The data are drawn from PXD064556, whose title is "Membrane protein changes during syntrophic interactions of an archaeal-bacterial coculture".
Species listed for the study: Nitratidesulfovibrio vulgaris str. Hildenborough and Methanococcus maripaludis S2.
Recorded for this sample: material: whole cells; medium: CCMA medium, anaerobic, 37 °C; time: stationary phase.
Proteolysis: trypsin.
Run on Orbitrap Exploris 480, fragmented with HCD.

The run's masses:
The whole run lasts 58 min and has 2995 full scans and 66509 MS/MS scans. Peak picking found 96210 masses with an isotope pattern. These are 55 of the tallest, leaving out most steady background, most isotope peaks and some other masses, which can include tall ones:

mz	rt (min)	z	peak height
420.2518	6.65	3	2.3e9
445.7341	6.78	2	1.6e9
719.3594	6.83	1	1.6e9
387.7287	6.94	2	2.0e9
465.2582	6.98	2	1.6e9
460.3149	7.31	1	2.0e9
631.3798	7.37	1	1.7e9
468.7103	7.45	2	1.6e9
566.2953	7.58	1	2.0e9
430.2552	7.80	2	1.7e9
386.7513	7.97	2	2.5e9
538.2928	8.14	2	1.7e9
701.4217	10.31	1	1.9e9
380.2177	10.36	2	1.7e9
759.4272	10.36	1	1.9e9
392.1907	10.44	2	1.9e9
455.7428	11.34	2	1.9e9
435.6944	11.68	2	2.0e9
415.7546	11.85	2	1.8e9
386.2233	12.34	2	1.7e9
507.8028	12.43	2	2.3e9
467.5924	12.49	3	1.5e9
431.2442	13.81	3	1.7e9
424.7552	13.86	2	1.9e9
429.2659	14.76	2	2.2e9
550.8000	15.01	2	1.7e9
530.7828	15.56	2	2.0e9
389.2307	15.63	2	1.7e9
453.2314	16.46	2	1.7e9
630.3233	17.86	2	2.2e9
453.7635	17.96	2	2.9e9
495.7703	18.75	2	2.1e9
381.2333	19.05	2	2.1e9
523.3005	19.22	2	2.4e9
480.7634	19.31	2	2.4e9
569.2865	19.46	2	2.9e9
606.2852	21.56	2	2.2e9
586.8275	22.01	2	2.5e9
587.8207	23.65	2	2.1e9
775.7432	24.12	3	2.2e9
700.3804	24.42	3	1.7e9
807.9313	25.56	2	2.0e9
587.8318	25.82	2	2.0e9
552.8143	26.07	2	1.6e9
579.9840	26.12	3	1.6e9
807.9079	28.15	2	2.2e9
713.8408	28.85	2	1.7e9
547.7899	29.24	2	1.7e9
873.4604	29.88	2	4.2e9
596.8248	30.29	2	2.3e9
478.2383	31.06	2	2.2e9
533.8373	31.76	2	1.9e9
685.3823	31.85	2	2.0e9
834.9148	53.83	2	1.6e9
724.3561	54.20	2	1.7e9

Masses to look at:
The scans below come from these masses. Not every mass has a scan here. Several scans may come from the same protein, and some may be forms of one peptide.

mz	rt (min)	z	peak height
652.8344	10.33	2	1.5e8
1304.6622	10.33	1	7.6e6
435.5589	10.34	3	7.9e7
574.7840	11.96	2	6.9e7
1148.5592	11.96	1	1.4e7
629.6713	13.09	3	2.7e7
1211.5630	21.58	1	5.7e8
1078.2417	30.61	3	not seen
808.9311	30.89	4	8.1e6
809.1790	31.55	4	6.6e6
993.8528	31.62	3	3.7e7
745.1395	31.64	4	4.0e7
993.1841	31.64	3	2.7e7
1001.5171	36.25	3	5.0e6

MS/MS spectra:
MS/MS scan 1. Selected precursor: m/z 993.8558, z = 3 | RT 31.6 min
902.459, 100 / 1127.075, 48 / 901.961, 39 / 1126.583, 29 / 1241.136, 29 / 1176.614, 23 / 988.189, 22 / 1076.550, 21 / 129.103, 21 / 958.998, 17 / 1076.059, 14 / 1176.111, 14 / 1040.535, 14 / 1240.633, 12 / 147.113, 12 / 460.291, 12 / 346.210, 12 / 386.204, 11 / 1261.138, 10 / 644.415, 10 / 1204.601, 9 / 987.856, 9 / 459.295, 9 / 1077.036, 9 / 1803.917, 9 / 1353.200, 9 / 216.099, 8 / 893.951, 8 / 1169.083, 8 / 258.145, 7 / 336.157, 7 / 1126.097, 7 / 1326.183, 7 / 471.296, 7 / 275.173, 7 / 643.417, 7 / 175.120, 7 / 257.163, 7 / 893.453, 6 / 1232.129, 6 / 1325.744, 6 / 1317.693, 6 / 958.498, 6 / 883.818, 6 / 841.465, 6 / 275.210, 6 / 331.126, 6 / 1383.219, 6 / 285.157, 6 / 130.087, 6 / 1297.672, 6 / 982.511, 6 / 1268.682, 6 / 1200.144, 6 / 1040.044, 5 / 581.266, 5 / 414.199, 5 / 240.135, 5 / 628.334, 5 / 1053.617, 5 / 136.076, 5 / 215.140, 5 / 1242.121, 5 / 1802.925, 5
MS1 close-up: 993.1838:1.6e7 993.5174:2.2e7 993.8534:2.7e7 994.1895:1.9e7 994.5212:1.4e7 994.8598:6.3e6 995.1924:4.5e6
Candidates:
* LTNGLEVTAYIPGEGHN(+0.98)LQEHSVVMIR via the M+1 peak, moderate
* LTNGLEVTAYIPGEGHNLQ(+0.98)EHSVVMIR via the M+1 peak, very low
Source protein: Small ribosomal subunit protein uS12 (rpsL, Q72CI5, Nitratidesulfovibrio vulgaris)
Peak labels, assuming the first:
mz,ion
902.459,y16^2
1126.583,y20^2
1241.136,y22^2+i
1176.614,y21^2+i
988.189,precursor-NH3^3+i
958.998,y17^2
1076.059,y19^2
1176.111,y21^2
1040.535,y18^2
1240.633,y22^2
386.204,b4
987.856,precursor-NH3^3
1803.917,y16
893.951,y16-NH3^2
336.157,TAY internal
175.120,y1
893.453,y16-H2O^2
1232.129,y22-NH3^2
841.465,y7
285.157,NGL internal
414.199,NGLE internal
628.334,b6
136.076,Imm-Y
215.140,b2

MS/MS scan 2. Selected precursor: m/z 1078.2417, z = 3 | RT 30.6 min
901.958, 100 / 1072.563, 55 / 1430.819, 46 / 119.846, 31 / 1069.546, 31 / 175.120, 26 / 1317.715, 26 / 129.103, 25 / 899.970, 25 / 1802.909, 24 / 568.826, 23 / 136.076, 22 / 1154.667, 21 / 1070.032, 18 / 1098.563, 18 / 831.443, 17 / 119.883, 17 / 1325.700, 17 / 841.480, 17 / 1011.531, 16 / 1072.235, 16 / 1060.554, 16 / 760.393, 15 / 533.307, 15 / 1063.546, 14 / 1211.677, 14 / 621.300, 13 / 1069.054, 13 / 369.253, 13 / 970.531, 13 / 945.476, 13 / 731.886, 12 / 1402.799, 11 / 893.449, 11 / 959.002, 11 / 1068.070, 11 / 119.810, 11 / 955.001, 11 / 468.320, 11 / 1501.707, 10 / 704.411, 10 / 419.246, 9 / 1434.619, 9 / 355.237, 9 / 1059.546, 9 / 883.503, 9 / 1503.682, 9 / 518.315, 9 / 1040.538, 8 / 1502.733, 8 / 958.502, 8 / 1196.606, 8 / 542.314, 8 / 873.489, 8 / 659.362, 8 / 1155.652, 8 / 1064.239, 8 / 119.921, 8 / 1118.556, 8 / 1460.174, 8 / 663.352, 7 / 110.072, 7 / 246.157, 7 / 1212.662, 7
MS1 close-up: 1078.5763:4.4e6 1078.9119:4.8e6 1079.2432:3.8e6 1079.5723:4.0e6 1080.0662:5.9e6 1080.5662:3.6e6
Candidates:
* VRLTNGLEVTAYIPGEGHNLQEHSVVMIR, very high
Source protein: Small ribosomal subunit protein uS12 (rpsL, Q72CI5, Nitratidesulfovibrio vulgaris)
Peak labels:
mz,ion
901.958,y16^2
1072.563,precursor-NH3^3
1430.819,b13
175.120,y1
1317.715,b12
1802.909,y16
568.826,b11-H2O^2
136.076,Imm-Y
1154.667,b11
1098.563,y9
1325.700,y11
841.480,y7
1011.531,b19^2
1072.235,precursor-H2O^3
760.393,y13^2
533.307,b10-H2O^2
1211.677,y10
970.531,y8
731.886,y12^2
893.449,y16-NH3^2
959.002,y17^2+i
1068.070,b20^2
704.411,y6
419.246,y3
1059.546,b20-NH3^2
883.503,b8
518.315,y4
1502.733,y13-NH3
958.502,y17^2
1196.606,b22^2
542.314,b10^2
659.362,b12^2
663.352,y11^2
110.072,Imm-H

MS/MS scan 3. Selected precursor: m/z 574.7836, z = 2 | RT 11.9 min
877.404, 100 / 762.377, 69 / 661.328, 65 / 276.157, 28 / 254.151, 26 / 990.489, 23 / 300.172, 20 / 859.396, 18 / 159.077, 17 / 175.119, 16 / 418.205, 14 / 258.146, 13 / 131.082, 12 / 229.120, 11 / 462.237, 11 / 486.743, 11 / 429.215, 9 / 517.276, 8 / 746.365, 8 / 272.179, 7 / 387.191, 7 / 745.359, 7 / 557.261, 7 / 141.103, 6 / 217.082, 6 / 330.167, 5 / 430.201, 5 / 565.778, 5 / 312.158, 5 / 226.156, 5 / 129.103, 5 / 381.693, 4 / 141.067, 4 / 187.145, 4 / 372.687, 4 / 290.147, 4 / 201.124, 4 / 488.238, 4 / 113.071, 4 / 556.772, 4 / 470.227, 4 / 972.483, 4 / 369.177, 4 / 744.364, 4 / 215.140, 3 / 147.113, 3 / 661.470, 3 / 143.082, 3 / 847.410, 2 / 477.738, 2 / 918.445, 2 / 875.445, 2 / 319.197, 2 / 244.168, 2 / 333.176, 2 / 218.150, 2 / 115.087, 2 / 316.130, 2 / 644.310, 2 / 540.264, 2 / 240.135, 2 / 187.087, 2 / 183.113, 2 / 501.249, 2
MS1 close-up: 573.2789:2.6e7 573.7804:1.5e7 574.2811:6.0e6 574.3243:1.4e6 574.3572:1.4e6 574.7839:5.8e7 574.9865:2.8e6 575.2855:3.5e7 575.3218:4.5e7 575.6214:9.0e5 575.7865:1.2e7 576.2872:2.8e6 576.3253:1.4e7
Candidates:
* GTLDTSGVQDR, very high
Source protein: Small ribosomal subunit protein uS12 (rpsL, Q72CI5, Nitratidesulfovibrio vulgaris)
Peak labels:
mz,ion
877.404,y8
762.377,y7
661.328,y6
254.151,b3-H2O
990.489,y9
859.396,y8-H2O
159.077,b2
175.119,y1
418.205,y3
131.082,a2
229.120,LD internal
486.743,y9-H2O^2
517.276,y4
387.191,b4
557.261,b6-H2O
217.082,DT internal
330.167,TLD internal
430.201,y8-H2O^2
565.778,precursor-H2O^2
312.158,TLD-H2O internal
381.693,y7^2
141.067,b2-H2O
187.145,TL-CO internal
372.687,y7-H2O^2
290.147,y2
201.124,LD-CO internal
488.238,b5
470.227,b5-H2O
972.483,y9-H2O
369.177,b4-H2O
744.364,y7-H2O
215.140,TL internal
244.168,a3

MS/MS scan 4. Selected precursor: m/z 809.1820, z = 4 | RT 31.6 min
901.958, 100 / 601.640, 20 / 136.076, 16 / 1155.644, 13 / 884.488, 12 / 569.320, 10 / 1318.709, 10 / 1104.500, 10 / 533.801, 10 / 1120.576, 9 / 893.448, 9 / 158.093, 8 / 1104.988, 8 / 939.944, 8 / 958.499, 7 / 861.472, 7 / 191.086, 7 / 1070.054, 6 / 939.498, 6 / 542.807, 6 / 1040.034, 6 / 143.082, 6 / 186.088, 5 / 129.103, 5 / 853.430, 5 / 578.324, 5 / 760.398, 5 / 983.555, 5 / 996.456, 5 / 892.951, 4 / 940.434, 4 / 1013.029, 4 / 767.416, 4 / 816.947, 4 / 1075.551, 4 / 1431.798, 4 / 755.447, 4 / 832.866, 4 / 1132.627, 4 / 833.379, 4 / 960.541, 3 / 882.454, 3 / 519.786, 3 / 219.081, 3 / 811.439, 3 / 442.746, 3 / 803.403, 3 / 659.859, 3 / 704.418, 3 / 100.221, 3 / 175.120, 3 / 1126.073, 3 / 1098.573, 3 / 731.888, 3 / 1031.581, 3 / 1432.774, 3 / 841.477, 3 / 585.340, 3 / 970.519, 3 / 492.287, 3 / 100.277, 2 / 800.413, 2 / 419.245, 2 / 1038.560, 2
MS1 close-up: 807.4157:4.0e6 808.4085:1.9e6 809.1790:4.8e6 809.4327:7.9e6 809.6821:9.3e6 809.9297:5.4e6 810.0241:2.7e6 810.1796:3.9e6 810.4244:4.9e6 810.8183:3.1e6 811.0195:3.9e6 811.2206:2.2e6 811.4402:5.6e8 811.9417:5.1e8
Relative to scan 2, this peptide measures about 1.00 Da heavier. The peaks in common include that scan's y6, y7, y8, y9, y12^2, y13^2, y16^2 and y17^2. Shifted by that mass, divided by the ion's charge: that scan's b8 to 884.488, b10^2 to 542.807, b11 to 1155.644, b12 to 1318.709, b12^2 to 659.859.
Candidates:
* VRLTN(+0.98)GLEVTAYIPGEGHNLQEHSVVMIR, high
Source protein: Small ribosomal subunit protein uS12 (rpsL, Q72CI5, Nitratidesulfovibrio vulgaris)
Peak labels:
mz,ion
901.958,y16^2
601.640,y16^3
136.076,Imm-Y
1155.644,b11
884.488,b8
569.320,b11-H2O^2
1318.709,b12
533.801,b10-H2O^2
893.448,y16-NH3^2
158.093,y1-NH3
958.499,y17^2
542.807,b10^2
1040.034,y18^2
853.430,y15^2
578.324,b11^2
760.398,y13^2
983.555,b9
892.951,y16-H2O^2
1075.551,y19^2
1431.798,b13
755.447,b7
442.746,b8^2
659.859,b12^2
704.418,y6
175.120,y1
1126.073,y20^2
1098.573,y9
731.888,y12^2
841.477,y7
585.340,b5
970.519,y8
492.287,b9^2
419.245,y3

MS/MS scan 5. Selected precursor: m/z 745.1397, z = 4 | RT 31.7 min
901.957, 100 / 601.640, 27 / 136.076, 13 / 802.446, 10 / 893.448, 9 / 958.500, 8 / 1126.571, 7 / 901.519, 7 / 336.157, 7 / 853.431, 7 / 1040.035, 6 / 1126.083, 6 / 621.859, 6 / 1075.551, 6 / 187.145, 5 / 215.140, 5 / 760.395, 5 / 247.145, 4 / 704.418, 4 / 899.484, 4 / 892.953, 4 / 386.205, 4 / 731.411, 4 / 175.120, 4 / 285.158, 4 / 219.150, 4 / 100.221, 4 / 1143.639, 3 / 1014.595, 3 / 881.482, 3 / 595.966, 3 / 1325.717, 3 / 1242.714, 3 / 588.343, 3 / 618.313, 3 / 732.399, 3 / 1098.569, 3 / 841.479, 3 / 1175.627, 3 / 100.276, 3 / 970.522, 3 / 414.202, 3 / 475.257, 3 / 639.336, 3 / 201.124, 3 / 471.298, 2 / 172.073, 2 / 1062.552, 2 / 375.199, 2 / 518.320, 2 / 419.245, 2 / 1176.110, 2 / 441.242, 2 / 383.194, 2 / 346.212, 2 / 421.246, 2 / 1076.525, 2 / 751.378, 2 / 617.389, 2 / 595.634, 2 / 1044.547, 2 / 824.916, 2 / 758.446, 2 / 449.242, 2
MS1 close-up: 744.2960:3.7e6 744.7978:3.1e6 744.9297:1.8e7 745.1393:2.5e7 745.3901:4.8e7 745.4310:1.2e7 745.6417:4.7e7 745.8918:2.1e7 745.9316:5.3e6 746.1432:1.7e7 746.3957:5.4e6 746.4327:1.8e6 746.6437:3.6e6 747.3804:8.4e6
Compared with scan 2, this peptide measures about 255.17 Da lighter. Recurring here: scan 2's y6, y7, y8, y9, y11, y13^2, y16^2 and y17^2. Moved by the same mass: that scan's b11 to 899.484 (b9 here), b12 to 1062.552 (b10 here), b13 to 1175.627 (b11 here).
Candidates:
* LTNGLEVTAYIPGEGHNLQEHSVVMIR, very high
Source protein: Small ribosomal subunit protein uS12 (rpsL, Q72CI5, Nitratidesulfovibrio vulgaris)
Peak labels:
mz,ion
901.957,y16^2
601.640,y16^3
136.076,Imm-Y
893.448,y16-NH3^2
958.500,y17^2
336.157,TAY internal
853.431,y15^2
1040.035,y18^2
1126.083,y20^2
1075.551,y19^2
187.145,a2
215.140,b2
760.395,y13^2
704.418,y6
899.484,b9
892.953,y16-H2O^2
386.205,b4
175.120,y1
285.158,NGL internal
881.482,b9-H2O
1325.717,y11
1098.569,y9
841.479,y7
1175.627,b11
970.522,y8
414.202,NGLE internal
639.336,y17^3
201.124,VT internal
172.073,NG internal
1062.552,b10
518.320,y4
419.245,y3
421.246,y7^2
751.378,y13-H2O^2
617.389,y5
1044.547,b10-H2O
824.916,y14^2
449.242,TAYI internal
Further peaks fit a co-eluting peptide: FVVELVALKDAER (2+), giving b2 247.145, b3 346.212, y3 375.199, b4 475.257, b5 588.343, y6 731.411, b7 758.446, y7 802.446, y8 901.519, y9 1014.595, y10 1143.639, y11 1242.714

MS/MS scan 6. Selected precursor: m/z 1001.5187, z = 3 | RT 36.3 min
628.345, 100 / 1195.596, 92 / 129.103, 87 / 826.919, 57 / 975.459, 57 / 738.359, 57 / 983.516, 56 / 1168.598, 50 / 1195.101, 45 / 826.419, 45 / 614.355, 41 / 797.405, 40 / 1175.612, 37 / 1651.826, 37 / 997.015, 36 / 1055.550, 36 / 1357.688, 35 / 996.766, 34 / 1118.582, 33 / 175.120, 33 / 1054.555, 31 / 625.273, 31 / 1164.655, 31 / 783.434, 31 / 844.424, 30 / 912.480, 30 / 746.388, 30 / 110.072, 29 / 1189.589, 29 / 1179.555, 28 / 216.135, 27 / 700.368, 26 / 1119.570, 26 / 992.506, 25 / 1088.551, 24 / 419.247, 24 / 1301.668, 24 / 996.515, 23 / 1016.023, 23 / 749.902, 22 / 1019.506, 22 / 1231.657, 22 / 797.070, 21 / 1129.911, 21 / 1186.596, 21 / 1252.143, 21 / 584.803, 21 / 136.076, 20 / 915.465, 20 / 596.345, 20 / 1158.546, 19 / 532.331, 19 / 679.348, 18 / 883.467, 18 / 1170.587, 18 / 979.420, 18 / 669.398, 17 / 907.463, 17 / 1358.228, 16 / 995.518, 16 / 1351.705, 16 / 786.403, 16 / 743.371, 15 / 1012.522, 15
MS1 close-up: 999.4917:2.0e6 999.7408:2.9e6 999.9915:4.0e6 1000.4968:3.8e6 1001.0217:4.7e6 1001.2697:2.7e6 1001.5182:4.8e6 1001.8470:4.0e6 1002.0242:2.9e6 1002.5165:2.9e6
Candidates:
* ALKEEGYEVVLVNSNPATIMTDPGLADR, high
Source protein: Carbamoyl phosphate synthase large chain (carB, Q72FQ1, Nitratidesulfovibrio vulgaris)
Peak labels:
mz,ion
628.345,y6
975.459,y9
983.516,y19-H2O^2
826.419,y8-H2O
1357.688,y13
1118.582,b10
175.120,y1
844.424,y8
1189.589,y11
992.506,y19^2
1088.551,y10
1019.506,b9
1231.657,b11
136.076,Imm-Y
679.348,y13^2
907.463,b17^2
995.518,precursor-H2O^3
743.371,y7
Further peaks fit a co-eluting peptide: EGISKVWDNEKIVIPFDHQIPADSINAAENHILMR (4+), giving y3 419.247, y4 532.331, b6 614.355, y6 783.434, y7 912.480, b8 915.465, y9 1054.555, b10 1158.546, y10 1168.598, y15 1651.826

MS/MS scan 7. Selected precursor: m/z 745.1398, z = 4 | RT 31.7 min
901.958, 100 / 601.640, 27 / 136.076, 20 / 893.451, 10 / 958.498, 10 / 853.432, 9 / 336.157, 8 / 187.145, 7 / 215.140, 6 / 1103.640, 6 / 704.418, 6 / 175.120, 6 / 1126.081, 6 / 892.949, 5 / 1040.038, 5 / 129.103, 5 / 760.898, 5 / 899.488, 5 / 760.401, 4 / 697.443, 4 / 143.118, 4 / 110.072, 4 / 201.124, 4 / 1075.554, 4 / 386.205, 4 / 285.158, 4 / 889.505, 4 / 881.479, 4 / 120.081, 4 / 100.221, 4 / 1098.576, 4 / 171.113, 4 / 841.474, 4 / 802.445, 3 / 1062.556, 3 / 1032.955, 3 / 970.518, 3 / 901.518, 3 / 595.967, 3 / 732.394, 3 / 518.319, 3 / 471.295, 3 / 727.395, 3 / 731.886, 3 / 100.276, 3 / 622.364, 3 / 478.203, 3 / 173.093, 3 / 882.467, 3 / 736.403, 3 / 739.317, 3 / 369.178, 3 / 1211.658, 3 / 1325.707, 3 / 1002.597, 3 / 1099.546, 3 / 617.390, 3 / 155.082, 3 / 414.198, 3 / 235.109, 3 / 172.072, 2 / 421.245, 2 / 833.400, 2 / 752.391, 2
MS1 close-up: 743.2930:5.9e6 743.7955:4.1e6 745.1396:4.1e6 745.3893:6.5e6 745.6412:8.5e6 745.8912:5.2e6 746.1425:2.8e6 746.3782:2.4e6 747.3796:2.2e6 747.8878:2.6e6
Same precursor as scan 5 and at about the same time. The peaks in common include scan 5's y13^2, y15^2, y16^2, y16^3, y17^2, y18^2, y19^2 and y20^2.
Candidates:
* LTNGLEVTAYIPGEGHNLQEHSVVMIR, very high
Source protein: Small ribosomal subunit protein uS12 (rpsL, Q72CI5, Nitratidesulfovibrio vulgaris)
Peak labels:
mz,ion
901.958,y16^2
601.640,y16^3
136.076,Imm-Y
893.451,y16-NH3^2
958.498,y17^2
853.432,y15^2
336.157,TAY internal
187.145,a2
215.140,b2
704.418,y6
175.120,y1
1126.081,y20^2
892.949,y16-H2O^2
1040.038,y18^2
760.898,y13^2+i
899.488,b9
760.401,y13^2
143.118,GL-CO internal
110.072,Imm-H
201.124,VT internal
1075.554,y19^2
386.205,b4
285.158,NGL internal
881.479,b9-H2O
1098.576,y9
171.113,GL internal
841.474,y7
1062.556,b10
970.518,y8
518.319,y4
727.395,b7
731.886,y12^2
173.093,TA internal
882.467,b9-NH3
369.178,b4-NH3
1211.658,y10
1325.707,y11
617.390,y5
155.082,PG internal
414.198,NGLE internal
235.109,AY internal
172.072,NG internal
421.245,y7^2

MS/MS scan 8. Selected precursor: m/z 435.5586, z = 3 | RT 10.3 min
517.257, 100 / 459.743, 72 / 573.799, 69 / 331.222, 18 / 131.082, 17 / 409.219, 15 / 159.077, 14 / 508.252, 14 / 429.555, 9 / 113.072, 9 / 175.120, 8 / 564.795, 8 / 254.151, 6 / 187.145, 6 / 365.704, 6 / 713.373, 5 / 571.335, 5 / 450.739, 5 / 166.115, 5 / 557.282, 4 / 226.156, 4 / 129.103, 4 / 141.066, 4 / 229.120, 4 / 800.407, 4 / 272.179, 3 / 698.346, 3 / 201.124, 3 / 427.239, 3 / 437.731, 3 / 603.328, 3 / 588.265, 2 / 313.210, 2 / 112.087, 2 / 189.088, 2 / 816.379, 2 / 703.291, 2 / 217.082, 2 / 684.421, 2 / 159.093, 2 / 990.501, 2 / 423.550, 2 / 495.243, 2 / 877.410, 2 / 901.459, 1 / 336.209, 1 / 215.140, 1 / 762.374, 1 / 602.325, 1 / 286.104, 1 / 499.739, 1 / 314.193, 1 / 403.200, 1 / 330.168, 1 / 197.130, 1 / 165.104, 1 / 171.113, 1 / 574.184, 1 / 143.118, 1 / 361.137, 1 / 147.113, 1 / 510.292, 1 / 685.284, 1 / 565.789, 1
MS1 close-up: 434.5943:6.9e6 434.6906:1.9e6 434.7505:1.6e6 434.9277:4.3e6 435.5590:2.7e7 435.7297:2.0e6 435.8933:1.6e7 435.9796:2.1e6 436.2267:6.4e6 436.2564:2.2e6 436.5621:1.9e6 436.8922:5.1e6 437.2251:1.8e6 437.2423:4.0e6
Relative to scan 3, the neutral mass is about 156.10 Da heavier. The peaks in common include scan 3's b2 and y1. Moved by the same mass, divided by the ion's charge: that scan's y7^2 to 459.743 (y8^2 here).
Candidates:
* GTLDTSGVQDRR, very high
Source protein: Small ribosomal subunit protein uS12 (rpsL, Q72CI5, Nitratidesulfovibrio vulgaris)
Peak labels:
mz,ion
517.257,y9^2
459.743,y8^2
573.799,y10^2
331.222,y2
131.082,a2
409.219,y7^2
159.077,b2
508.252,y9-H2O^2
429.555,precursor-H2O^3
175.120,y1
564.795,y10-H2O^2
254.151,b3-H2O
187.145,TL-CO internal
365.704,y6^2
713.373,y6-NH3
450.739,y8-H2O^2
166.115,y2^2
557.282,y4-NH3
141.066,b2-H2O
229.120,LD internal
800.407,y7-NH3
201.124,LD-CO internal
313.210,y2-H2O
112.087,Imm-R-NH3
189.088,TS internal
217.082,DT internal
901.459,y8-NH3
215.140,TL internal
314.193,y2-NH3
330.168,TLD internal
197.130,TL-H2O internal
361.137,DTSG internal

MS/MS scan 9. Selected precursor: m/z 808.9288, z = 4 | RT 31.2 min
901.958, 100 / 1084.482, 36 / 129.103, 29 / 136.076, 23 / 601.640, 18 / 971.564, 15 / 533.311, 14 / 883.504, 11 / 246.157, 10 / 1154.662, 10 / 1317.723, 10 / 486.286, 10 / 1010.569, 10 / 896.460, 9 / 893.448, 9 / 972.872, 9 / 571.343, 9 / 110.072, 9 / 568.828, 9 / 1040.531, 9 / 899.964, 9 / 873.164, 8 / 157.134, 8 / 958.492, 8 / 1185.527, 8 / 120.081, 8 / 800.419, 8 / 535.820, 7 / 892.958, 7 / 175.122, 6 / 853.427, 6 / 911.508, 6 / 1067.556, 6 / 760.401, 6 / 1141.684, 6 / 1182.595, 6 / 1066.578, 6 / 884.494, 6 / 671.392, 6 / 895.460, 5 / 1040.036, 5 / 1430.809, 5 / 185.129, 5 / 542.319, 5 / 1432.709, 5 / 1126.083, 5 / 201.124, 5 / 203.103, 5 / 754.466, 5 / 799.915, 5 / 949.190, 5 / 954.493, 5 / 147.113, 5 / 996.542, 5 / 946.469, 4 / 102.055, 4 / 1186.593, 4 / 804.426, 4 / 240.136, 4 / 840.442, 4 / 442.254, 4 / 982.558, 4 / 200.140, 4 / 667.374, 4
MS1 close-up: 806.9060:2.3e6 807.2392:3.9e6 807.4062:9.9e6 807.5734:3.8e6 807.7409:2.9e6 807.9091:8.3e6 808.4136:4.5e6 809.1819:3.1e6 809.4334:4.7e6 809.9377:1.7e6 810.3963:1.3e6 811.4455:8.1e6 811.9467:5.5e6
Same neutral mass as scan 2, in a different charge state. Shared peaks include that scan's b10^2, b11, b12, b13, y1, y13^2, y16^2 and y17^2.
Candidates:
* VRLTNGLEVTAYIPGEGHNLQEHSVVMIR, high
Source protein: Small ribosomal subunit protein uS12 (rpsL, Q72CI5, Nitratidesulfovibrio vulgaris)
Peak labels:
mz,ion
901.958,y16^2
136.076,Imm-Y
601.640,y16^3
533.311,b10-H2O^2
883.504,b8
1154.662,b11
1317.723,b12
893.448,y16-NH3^2
110.072,Imm-H
568.828,b11-H2O^2
1040.531,y18^2+i
958.492,y17^2
120.081,b2-NH3^2
892.958,y16-H2O^2
175.122,y1
853.427,y15^2
760.401,y13^2
1066.578,b10-NH3
1040.036,y18^2
1430.809,b13
542.319,b10^2
1432.709,y26^2
1126.083,y20^2
201.124,VT internal
754.466,b7
954.493,b18^2
102.055,Imm-E
804.426,precursor-H2O^4
442.254,b8^2
982.558,b9

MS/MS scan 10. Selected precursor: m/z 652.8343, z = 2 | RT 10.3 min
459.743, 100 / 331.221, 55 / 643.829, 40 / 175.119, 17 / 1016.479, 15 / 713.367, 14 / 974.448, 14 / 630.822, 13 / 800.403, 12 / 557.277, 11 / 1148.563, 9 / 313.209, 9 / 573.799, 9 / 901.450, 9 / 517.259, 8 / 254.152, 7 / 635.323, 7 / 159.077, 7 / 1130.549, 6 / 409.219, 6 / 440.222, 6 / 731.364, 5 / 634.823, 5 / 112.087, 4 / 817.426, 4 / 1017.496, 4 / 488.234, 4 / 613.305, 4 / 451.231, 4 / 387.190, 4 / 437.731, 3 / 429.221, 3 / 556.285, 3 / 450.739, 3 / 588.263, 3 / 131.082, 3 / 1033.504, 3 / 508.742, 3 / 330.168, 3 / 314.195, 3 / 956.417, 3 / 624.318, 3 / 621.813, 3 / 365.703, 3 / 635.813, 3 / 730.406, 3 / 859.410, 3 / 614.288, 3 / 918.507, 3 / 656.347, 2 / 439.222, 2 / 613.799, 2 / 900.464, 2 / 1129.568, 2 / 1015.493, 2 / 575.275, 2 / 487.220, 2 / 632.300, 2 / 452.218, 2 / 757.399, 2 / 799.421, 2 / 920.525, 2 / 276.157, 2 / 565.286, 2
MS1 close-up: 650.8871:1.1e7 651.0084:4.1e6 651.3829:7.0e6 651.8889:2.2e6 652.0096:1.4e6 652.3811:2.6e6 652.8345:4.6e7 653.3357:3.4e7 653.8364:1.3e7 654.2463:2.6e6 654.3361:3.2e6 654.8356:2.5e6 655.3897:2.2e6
The same neutral mass as scan 8, in a different charge state and at about the same time. The peaks in common include scan 8's b2, y1, y2, y6^2, y7^2, y8^2, y9^2 and y10^2.
Candidates:
* GTLDTSGVQDRR, very high
Source protein: Small ribosomal subunit protein uS12 (rpsL, Q72CI5, Nitratidesulfovibrio vulgaris)
Peak labels:
mz,ion
459.743,y8^2
331.221,y2
643.829,precursor-H2O^2
175.119,y1
1016.479,y9-NH3
713.367,y6-NH3
974.448,b10
800.403,y7-NH3
557.277,y4-NH3
313.209,y2-H2O
573.799,y10^2
901.450,y8-NH3
517.259,y9^2
254.152,b3-H2O
159.077,b2
1130.549,b11
409.219,y7^2
731.364,b8
112.087,Imm-R-NH3
817.426,y7
488.234,b5
451.231,y8-NH3^2
387.190,b4
429.221,y3-NH3
450.739,y8-H2O^2
131.082,a2
1033.504,y9
508.742,y9-NH3^2
330.168,TLD internal
314.195,y2-NH3
624.318,y11^2
365.703,y6^2
730.406,y6
859.410,b9
614.288,b7-H2O
656.347,y5-NH3
900.464,y8-H2O
1129.568,y10-NH3
1015.493,y9-H2O
575.275,b6
632.300,b7
799.421,y7-H2O
565.286,y10-NH3^2

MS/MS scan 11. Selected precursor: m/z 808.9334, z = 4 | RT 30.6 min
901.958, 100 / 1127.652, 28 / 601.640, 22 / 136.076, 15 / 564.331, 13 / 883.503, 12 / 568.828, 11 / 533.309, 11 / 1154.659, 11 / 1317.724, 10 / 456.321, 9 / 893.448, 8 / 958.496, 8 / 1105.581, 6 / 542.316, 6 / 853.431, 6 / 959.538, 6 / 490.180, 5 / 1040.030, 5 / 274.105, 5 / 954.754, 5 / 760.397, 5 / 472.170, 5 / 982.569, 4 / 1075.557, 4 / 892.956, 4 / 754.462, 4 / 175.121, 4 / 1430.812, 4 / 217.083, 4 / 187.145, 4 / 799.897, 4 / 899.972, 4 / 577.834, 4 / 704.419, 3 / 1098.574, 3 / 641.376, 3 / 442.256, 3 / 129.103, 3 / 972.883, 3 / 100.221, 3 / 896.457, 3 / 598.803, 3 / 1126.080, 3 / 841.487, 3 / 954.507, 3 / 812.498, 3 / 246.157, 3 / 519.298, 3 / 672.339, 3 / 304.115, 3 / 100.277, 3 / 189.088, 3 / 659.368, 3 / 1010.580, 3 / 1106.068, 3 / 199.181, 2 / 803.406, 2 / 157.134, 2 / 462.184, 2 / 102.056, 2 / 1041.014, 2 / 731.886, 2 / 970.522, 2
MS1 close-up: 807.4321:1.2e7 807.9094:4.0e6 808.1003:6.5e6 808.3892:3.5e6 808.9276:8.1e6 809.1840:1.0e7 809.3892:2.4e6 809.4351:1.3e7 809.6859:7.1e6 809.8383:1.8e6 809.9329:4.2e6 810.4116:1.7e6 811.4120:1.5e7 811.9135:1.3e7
The same neutral mass as scan 2, at another charge and at about the same time. Shared peaks include that scan's y6, y7, y8, y9, y12^2, y13^2, y16^2 and y17^2.
Candidates:
* VRLTNGLEVTAYIPGEGHNLQEHSVVMIR, very high
Source protein: Small ribosomal subunit protein uS12 (rpsL, Q72CI5, Nitratidesulfovibrio vulgaris)
Peak labels:
mz,ion
901.958,y16^2
601.640,y16^3
136.076,Imm-Y
883.503,b8
568.828,b11-H2O^2
533.309,b10-H2O^2
1154.659,b11
1317.724,b12
893.448,y16-NH3^2
958.496,y17^2
542.316,b10^2
853.431,y15^2
1040.030,y18^2
760.397,y13^2
982.569,b9
1075.557,y19^2
892.956,y16-H2O^2
754.462,b7
175.121,y1
1430.812,b13
577.834,b11^2
704.419,y6
1098.574,y9
641.376,b6
442.256,b8^2
1126.080,y20^2
841.487,y7
954.507,b18^2
659.368,b12^2
102.056,Imm-E
731.886,y12^2
970.522,y8

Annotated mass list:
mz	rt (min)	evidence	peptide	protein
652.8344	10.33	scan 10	GTLDTSGVQDRR	rpsL
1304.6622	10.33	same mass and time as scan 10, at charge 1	GTLDTSGVQDRR	rpsL
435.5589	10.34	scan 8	GTLDTSGVQDRR	rpsL
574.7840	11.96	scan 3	GTLDTSGVQDR	rpsL
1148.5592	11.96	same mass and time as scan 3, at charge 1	GTLDTSGVQDR	rpsL
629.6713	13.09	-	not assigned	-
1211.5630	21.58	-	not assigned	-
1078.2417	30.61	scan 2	VRLTNGLEVTAYIPGEGHNLQEHSVVMIR	rpsL
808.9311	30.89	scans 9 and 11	VRLTNGLEVTAYIPGEGHNLQEHSVVMIR	rpsL
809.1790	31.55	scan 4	VRLTN(+0.98)GLEVTAYIPGEGHNLQEHSVVMIR	rpsL
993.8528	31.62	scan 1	LTNGLEVTAYIPGEGHN(+0.98)LQEHSVVMIR via the M+1 peak (uncertain)	rpsL
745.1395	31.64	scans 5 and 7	LTNGLEVTAYIPGEGHNLQEHSVVMIR	rpsL
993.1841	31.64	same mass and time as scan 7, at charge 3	LTNGLEVTAYIPGEGHNLQEHSVVMIR	rpsL
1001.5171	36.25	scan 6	ALKEEGYEVVLVNSNPATIMTDPGLADR	carB

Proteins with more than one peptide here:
- Scans 1, 2, 3, 4, 5, 7, 8, 9, 10 and 11: 4 peptides of Small ribosomal subunit protein uS12 (rpsL, Q72CI5, Nitratidesulfovibrio vulgaris). These scans cover residues 55-83 and 100-111 of its 123 residues.